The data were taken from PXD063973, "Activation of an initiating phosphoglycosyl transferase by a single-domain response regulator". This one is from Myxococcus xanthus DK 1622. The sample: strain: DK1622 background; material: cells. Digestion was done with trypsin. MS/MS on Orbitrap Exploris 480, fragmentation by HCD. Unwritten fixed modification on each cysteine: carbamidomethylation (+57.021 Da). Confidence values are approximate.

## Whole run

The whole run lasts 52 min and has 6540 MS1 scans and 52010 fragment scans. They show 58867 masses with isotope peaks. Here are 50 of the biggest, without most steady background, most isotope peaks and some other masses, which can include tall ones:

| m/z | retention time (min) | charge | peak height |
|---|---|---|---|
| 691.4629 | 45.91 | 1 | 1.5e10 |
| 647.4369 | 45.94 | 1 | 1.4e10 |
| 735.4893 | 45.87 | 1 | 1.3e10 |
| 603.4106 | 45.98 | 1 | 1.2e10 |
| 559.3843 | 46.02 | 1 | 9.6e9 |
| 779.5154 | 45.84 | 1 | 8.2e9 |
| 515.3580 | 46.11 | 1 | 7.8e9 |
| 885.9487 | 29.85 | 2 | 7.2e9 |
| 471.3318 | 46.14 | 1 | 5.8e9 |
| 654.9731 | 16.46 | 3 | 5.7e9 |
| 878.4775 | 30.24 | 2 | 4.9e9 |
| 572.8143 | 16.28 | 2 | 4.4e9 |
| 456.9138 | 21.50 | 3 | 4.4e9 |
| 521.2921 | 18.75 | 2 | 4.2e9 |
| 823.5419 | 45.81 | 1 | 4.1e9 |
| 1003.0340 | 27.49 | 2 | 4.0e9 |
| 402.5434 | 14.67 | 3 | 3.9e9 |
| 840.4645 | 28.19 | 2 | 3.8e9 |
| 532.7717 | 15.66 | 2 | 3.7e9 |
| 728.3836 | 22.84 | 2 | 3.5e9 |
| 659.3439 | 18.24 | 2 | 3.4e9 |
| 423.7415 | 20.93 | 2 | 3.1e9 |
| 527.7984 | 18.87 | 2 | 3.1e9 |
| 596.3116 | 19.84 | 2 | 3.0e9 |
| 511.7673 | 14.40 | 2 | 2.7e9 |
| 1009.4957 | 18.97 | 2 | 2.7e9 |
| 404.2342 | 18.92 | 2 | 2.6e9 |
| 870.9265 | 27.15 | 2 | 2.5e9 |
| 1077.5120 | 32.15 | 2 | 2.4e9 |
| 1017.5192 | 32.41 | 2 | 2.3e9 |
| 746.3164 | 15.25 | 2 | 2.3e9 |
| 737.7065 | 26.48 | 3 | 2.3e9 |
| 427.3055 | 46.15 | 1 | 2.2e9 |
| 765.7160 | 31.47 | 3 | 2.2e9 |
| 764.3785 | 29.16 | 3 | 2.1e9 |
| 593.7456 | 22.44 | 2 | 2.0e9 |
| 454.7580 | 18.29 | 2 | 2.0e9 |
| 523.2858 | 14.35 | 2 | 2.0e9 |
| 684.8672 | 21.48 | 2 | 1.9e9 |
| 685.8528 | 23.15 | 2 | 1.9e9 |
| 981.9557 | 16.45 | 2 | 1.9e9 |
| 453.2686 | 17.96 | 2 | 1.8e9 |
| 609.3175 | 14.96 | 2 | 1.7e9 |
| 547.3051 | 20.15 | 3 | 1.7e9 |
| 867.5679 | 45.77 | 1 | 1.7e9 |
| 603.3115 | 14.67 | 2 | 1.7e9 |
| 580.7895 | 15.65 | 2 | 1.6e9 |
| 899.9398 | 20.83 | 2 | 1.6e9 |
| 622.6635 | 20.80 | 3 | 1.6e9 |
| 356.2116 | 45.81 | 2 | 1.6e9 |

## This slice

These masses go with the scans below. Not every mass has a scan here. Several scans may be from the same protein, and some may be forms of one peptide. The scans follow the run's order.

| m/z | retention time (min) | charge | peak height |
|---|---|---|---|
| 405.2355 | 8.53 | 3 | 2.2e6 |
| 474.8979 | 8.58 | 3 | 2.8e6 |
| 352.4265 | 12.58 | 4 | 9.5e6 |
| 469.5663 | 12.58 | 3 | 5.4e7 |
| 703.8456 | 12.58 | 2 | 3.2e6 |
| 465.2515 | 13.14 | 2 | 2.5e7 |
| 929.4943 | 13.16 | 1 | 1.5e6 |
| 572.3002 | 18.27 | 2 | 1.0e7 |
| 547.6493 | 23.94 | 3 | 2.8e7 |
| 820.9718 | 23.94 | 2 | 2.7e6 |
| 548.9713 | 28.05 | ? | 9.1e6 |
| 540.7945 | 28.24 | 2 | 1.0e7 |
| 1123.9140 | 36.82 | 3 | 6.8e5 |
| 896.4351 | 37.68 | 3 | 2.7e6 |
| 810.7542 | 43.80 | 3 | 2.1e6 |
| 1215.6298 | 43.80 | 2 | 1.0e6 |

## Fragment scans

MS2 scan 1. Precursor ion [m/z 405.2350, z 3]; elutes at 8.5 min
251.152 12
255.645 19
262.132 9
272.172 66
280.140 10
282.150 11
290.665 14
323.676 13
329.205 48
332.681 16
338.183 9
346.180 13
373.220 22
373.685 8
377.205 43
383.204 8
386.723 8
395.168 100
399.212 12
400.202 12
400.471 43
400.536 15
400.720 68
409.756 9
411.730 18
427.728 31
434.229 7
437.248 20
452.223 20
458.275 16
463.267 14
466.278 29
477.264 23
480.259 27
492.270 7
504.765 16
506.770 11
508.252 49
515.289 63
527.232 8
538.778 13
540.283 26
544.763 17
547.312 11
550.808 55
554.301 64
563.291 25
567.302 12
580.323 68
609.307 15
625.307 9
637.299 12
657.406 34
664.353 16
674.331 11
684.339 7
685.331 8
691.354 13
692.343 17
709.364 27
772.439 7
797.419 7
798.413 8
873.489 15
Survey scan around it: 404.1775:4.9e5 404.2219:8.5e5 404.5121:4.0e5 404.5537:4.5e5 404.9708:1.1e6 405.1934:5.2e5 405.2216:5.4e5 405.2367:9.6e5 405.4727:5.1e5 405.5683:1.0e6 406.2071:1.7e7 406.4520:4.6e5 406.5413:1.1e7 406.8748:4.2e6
Labelled peaks:
657.41 → y5
329.21 → y5++
772.44 → y6
386.72 → y6++
873.49 → y7
437.25 → y7++
515.29 → y9++
550.81 → y10++
272.17 → y4-NH3++
506.77 → y9-NH3++
First choice: LAGVTDPEKKR
Conf.: high
Protein: GMP synthase [glutamine-hydrolyzing] (guaA, Q1D5W6)

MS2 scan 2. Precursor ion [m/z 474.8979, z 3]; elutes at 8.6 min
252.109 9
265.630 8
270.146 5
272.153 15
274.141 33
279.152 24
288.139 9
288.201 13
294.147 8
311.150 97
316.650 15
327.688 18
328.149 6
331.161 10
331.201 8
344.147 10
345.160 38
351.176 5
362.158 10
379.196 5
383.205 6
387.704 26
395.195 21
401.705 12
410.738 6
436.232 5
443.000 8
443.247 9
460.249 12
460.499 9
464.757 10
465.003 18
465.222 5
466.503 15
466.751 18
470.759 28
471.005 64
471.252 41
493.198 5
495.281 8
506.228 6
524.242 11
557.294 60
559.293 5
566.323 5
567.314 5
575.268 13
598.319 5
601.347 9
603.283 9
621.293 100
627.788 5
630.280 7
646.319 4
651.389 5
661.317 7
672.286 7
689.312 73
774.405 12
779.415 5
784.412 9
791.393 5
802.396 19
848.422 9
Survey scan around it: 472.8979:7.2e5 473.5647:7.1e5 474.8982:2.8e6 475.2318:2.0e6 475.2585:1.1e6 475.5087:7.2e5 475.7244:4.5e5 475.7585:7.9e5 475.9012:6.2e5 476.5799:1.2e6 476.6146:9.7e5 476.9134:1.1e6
Labelled peaks:
294.15 → y2
395.20 → y3
524.24 → y4
621.29 → y5
311.15 → y5++
791.39 → y7
848.42 → y8
362.16 → b3
575.27 → b5
288.14 → b5++
316.65 → b6++
689.31 → b7
345.16 → b7++
802.40 → b8
401.71 → b8++
331.20 → y3-CH4SO
506.23 → y4-H2O
557.29 → y5-CH4SO
603.28 → y5-H2O
279.15 → y5-CH4SO++
344.15 → b3-H2O
672.29 → b7-NH3
630.28 → b12-NH3++
661.32 → a7
774.41 → a8
252.11 → HN internal
328.15 → PET internal
351.18 → HNV internal
First choice: SHHNVGGLPETM(+15.99)K
Conf.: high
Protein: GMP synthase [glutamine-hydrolyzing] (guaA, Q1D5W6)

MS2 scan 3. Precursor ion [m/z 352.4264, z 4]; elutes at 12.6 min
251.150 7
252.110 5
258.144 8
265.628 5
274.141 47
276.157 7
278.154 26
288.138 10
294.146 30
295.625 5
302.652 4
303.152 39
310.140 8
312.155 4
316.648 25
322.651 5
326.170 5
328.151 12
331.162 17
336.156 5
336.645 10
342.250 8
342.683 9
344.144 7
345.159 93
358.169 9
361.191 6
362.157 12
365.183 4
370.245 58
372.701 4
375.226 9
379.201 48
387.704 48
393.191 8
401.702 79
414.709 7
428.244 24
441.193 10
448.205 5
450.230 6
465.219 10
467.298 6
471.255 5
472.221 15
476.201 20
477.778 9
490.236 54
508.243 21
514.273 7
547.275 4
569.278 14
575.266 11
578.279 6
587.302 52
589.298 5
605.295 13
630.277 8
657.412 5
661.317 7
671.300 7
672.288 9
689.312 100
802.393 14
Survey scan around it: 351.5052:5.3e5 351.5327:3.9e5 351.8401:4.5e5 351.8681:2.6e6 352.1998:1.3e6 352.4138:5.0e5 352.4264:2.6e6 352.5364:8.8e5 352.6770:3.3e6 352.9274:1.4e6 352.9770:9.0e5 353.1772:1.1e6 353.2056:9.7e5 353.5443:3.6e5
Against scan 2, the neutral mass is about 16.00 Da lighter. Shared peaks include that scan's b3, b5, b5++, b6++, b7, b7++, b8 and b8++. Shifted by that mass, divided by the ion's charge: scan 2's y2 to 278.15, y3 to 379.20, y4 to 508.24, y5 to 605.30, y5++ to 303.15.
Labelled peaks:
278.15 → y2
379.20 → y3
508.24 → y4
605.30 → y5
303.15 → y5++
362.16 → b3
476.20 → b4
575.27 → b5
288.14 → b5++
316.65 → b6++
689.31 → b7
345.16 → b7++
802.39 → b8
401.70 → b8++
450.23 → b9++
361.19 → y3-H2O
490.24 → y4-H2O
294.15 → y5-H2O++
344.14 → b3-H2O
671.30 → b7-H2O
672.29 → b7-NH3
336.16 → b7-H2O++
336.65 → b7-NH3++
393.19 → b8-NH3++
448.21 → a4
547.28 → a5
661.32 → a7
252.11 → HN internal
310.14 → PET-H2O internal
328.15 → PET internal
First choice: SHHNVGGLPETMK
Conf.: high
Protein: GMP synthase [glutamine-hydrolyzing] (guaA, Q1D5W6)
Further peaks fit a co-eluting peptide: KAGLPPDVEK (3+), giving y2 276.16, b4 370.25, y3 375.23, b5 467.30, y5 587.30

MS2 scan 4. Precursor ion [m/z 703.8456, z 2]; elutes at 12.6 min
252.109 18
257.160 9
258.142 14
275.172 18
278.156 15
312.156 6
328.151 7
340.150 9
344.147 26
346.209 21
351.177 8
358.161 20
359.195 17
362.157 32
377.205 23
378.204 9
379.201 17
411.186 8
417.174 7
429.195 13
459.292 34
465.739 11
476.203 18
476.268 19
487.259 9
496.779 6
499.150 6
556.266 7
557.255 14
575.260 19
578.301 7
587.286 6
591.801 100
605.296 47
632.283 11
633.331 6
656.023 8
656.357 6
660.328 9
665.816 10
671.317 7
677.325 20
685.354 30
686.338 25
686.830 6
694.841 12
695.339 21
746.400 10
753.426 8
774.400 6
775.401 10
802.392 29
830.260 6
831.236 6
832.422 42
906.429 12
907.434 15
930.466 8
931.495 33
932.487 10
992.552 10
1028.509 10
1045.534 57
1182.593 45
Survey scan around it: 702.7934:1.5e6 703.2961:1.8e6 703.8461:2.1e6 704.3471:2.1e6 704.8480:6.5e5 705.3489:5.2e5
The same neutral mass as scan 3, at another charge and at about the same time. The peaks in common include that scan's b3, b4, b5, b8, y2, y3 and y5.
Labelled peaks:
278.16 → y2
379.20 → y3
605.30 → y5
775.40 → y7
832.42 → y8
931.50 → y9
1045.53 → y10
1182.59 → y11
591.80 → y11++
660.33 → y12++
362.16 → b3
476.20 → b4
575.26 → b5
632.28 → b6
802.39 → b8
587.29 → y5-H2O
351.18 → y6-NH3++
344.15 → b3-H2O
557.26 → b5-H2O
556.27 → b11-H2O++
774.40 → a8
694.84 → parent-H2O++
695.34 → parent-NH3++
252.11 → HN internal
328.15 → PET internal
First choice: SHHNVGGLPETMK
Conf.: high
Protein: GMP synthase [glutamine-hydrolyzing] (guaA, Q1D5W6)

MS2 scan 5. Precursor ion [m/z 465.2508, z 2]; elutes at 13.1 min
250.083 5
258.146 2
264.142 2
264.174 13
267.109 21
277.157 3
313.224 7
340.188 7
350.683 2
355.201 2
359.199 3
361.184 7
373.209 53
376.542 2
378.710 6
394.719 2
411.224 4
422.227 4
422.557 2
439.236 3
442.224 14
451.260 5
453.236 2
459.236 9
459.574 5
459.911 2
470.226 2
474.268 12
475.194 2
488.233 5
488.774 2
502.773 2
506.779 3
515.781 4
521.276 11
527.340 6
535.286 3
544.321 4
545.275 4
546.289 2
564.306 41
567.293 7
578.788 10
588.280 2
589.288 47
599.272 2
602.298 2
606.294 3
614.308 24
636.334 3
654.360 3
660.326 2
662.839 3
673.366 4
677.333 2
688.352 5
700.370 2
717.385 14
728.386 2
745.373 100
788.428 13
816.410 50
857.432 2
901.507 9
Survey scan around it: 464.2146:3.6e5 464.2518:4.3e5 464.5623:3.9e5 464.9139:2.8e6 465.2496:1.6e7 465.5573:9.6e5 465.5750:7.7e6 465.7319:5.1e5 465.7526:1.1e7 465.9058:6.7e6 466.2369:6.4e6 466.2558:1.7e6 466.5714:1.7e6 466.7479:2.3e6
Compared with scan 1, the neutral mass is about 284.20 Da lighter. Shifted by that mass: scan 1's y5 to 373.21 (y3 here), y6 to 488.23 (y4 here), y7 to 589.29 (y5 here).
Labelled peaks:
373.21 → y3
488.23 → y4
589.29 → y5
688.35 → y6
745.37 → y7
816.41 → y8
258.15 → y2-H2O
355.20 → y3-H2O
470.23 → y4-H2O
636.33 → b7-H2O
First choice: LAGVTDPEK
Conf.: high
Protein: GMP synthase [glutamine-hydrolyzing] (guaA, Q1D5W6)
Further peaks fit a co-eluting peptide: EHPEIAKDIEGR (3+), giving b2 267.11, y3 361.18, y4 474.27, y6 717.39, y7 788.43, y8 901.51

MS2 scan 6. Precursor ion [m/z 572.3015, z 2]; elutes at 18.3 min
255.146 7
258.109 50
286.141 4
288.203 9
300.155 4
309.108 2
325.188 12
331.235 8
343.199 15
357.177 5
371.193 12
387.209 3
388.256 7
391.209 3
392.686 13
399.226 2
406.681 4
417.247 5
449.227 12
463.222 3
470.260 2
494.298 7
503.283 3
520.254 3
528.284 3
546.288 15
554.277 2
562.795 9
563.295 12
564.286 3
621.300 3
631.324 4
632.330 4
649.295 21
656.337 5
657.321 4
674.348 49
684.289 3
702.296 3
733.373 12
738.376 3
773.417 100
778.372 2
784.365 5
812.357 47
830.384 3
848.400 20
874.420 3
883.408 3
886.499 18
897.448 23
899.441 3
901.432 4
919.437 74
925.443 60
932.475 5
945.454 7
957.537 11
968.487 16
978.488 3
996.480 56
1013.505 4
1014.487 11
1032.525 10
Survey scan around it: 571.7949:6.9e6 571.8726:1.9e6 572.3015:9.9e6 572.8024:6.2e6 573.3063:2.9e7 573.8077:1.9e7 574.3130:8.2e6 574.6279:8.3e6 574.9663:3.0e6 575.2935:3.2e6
Labelled peaks:
288.20 → y2
417.25 → y3
546.29 → y4
674.35 → y5
773.42 → y6
387.21 → y6++
886.50 → y7
957.54 → y8
258.11 → b3
371.19 → b4
470.26 → b5
656.34 → y5-H2O
657.32 → y5-NH3
343.20 → a4
563.30 → parent-H2O++
300.16 → DAI internal
357.18 → VQE internal
399.23 → DAIV internal
First choice: ADAIVQEEIR
Conf.: high
Protein: GMP synthase [glutamine-hydrolyzing] (guaA, Q1D5W6)

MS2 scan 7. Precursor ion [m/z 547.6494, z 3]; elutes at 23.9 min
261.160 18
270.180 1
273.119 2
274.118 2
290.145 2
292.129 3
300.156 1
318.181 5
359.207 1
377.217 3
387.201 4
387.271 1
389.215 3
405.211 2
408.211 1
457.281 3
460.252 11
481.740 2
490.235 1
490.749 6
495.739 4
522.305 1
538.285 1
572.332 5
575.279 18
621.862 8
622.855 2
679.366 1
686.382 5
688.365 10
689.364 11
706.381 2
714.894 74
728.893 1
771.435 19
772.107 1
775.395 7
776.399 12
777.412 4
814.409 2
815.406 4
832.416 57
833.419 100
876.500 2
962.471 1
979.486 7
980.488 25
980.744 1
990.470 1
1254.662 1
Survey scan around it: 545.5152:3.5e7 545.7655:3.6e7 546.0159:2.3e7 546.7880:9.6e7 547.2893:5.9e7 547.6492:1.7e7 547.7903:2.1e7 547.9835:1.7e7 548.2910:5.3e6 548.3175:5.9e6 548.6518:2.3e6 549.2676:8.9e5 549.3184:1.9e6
Labelled peaks:
387.27 → y3
457.28 → y7++
572.33 → y9++
621.86 → y10++
686.38 → y11++
714.89 → y12++
771.44 → y13++
270.18 → b3
1254.66 → b11
706.38 → y12-NH3++
300.16 → LGE internal
First choice: VLGEVTEQRLELVR
Conf.: high
Protein: GMP synthase [glutamine-hydrolyzing] (guaA, Q1D5W6)
Further peaks fit a co-eluting peptide: LFGSIDAVDR (2+), giving b2 261.16, y2 290.15, b3 318.18, y3 389.22, b4 405.21, y4 460.25, y5 575.28, y6 688.37, y7 775.40, y8 832.42, y9 979.49

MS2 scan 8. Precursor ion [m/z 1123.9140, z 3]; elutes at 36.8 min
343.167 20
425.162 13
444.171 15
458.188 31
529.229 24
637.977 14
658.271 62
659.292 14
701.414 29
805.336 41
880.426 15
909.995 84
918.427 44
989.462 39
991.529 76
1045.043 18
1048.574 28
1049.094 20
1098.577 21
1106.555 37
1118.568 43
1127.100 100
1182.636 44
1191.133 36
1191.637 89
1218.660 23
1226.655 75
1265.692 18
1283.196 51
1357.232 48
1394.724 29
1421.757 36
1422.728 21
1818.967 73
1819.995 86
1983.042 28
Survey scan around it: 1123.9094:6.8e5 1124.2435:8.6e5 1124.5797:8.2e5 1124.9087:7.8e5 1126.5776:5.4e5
Labelled peaks:
701.41 → y7
1265.69 → y12
1818.97 → y17
910.00 → y17++
991.53 → y18++
1098.58 → y20++
1127.10 → y21++
1191.13 → y22++
1226.66 → y23++
1283.20 → y24++
343.17 → b3
458.19 → b4
529.23 → b5
658.27 → b6
805.34 → b7
918.43 → b8
989.46 → b9
1182.64 → y22-NH3++
444.17 → QDAE internal
1191.64 → y22++ 13C
First choice: DVQDAEFLAQGTLYPDVIESVSYKGPSVTIK
Conf.: fairly high
Protein: GMP synthase [glutamine-hydrolyzing] (guaA, Q1D5W6)

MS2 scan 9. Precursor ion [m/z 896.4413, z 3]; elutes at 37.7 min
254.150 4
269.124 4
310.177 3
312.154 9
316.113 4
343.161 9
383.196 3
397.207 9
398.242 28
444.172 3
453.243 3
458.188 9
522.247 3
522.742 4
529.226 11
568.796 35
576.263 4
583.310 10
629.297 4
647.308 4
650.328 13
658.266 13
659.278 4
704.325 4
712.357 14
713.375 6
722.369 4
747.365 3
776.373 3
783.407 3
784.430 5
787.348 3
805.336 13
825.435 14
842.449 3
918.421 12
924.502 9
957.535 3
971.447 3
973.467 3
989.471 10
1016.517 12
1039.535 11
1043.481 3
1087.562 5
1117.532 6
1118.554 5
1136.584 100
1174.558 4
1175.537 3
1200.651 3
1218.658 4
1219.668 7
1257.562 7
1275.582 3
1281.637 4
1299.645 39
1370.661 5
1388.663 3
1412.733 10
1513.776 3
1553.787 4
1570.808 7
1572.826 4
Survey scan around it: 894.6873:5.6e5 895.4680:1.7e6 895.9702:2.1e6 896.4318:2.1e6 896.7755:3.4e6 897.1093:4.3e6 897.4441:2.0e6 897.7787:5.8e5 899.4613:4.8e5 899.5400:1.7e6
Relative to scan 8, the neutral mass is about 682.42 Da lighter. Shared peaks include scan 8's b3, b4, b5, b6, b7, b8 and b9. Shifted by that mass, divided by the ion's charge: scan 8's y17++ to 568.80 (y10++ here), y18++ to 650.33 (y11++ here).
Labelled peaks:
310.18 → y2
397.21 → y3
583.31 → y5
712.36 → y6
825.44 → y7
924.50 → y8
1039.54 → y9
1136.58 → y10
568.80 → y10++
1299.65 → y11
650.33 → y11++
1412.73 → y12
1513.78 → y13
1570.81 → y14
343.16 → b3
458.19 → b4
529.23 → b5
658.27 → b6
805.34 → b7
918.42 → b8
989.47 → b9
1117.53 → b10
1275.58 → b12
1388.66 → b13
1281.64 → y11-H2O
1553.79 → y14-NH3
971.45 → b9-H2O
1257.56 → b12-H2O
1370.66 → b13-H2O
312.15 → PDV internal
316.11 → DAE internal
444.17 → QDAE internal
First choice: DVQDAEFLAQGTLYPDVIESVSYK
Conf.: high
Protein: GMP synthase [glutamine-hydrolyzing] (guaA, Q1D5W6)

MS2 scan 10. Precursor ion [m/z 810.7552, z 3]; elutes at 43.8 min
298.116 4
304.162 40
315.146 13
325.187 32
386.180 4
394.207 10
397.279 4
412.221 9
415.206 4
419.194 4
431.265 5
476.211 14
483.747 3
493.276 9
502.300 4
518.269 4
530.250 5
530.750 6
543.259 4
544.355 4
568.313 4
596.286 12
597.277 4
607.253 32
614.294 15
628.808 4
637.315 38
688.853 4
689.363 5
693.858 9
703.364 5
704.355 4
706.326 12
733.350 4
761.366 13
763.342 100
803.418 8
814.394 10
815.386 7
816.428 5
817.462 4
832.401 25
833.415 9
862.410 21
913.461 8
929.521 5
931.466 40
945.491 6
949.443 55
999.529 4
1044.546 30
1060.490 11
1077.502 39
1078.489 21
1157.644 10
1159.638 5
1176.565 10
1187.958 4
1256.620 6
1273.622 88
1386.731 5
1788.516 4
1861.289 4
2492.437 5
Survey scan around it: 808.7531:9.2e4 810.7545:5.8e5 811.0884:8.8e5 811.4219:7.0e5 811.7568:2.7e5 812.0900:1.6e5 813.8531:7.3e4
Labelled peaks:
304.16 → y2
419.19 → y3
476.21 → y4
607.25 → y5
706.33 → y6
763.34 → y7
862.41 → y8
949.44 → y9
1077.50 → y10
1176.57 → y11
1273.62 → y12
637.32 → y12++
693.86 → y13++
543.26 → b4
614.29 → b5
761.37 → b6
832.40 → b7
931.47 → b8
1044.55 → b9
1157.64 → b10
1060.49 → y10-NH3
530.25 → y10-H2O++
628.81 → y12-NH3++
999.53 → y19-H2O++
596.29 → b5-H2O
597.28 → b5-NH3
814.39 → b7-H2O
815.39 → b7-NH3
913.46 → b8-H2O
315.15 → WQ internal
325.19 → PVQ internal
386.18 → WQA internal
397.28 → AVLL internal
412.22 → PVQS internal
431.27 → FAVL internal
568.31 → PVQSVG internal
530.75 → y10-H2O++ 13C
First choice: EVWQAFAVLLPVQSVGVMGDER
Conf.: high
Protein: GMP synthase [glutamine-hydrolyzing] (guaA, Q1D5W6)

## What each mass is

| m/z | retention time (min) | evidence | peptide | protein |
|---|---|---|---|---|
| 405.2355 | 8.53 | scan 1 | LAGVTDPEKKR | guaA |
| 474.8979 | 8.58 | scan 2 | SHHNVGGLPETM(+15.99)K | guaA |
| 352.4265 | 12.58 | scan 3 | SHHNVGGLPETMK | guaA |
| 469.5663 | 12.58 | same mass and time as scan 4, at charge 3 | SHHNVGGLPETMK | guaA |
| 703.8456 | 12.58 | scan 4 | SHHNVGGLPETMK | guaA |
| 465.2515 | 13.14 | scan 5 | LAGVTDPEK | guaA |
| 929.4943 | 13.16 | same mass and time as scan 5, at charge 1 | LAGVTDPEK | guaA |
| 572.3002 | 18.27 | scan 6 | ADAIVQEEIR | guaA |
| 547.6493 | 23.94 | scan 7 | VLGEVTEQRLELVR | guaA |
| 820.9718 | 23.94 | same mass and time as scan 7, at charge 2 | VLGEVTEQRLELVR | guaA |
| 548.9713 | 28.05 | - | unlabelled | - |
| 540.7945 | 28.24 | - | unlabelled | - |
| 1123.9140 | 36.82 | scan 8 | DVQDAEFLAQGTLYPDVIESVSYKGPSVTIK | guaA |
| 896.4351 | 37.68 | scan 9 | DVQDAEFLAQGTLYPDVIESVSYK | guaA |
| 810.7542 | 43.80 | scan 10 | EVWQAFAVLLPVQSVGVMGDER | guaA |
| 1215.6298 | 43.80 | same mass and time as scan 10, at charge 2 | EVWQAFAVLLPVQSVGVMGDER | guaA |

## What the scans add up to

- Scans 1, 2, 3, 4, 5, 6, 7, 8, 9 and 10: 8 peptides of GMP synthase [glutamine-hydrolyzing] (guaA, Q1D5W6). These scans cover residues 291-301, 318-361, 404-417, 419-428 and 435-456 of its 517 residues.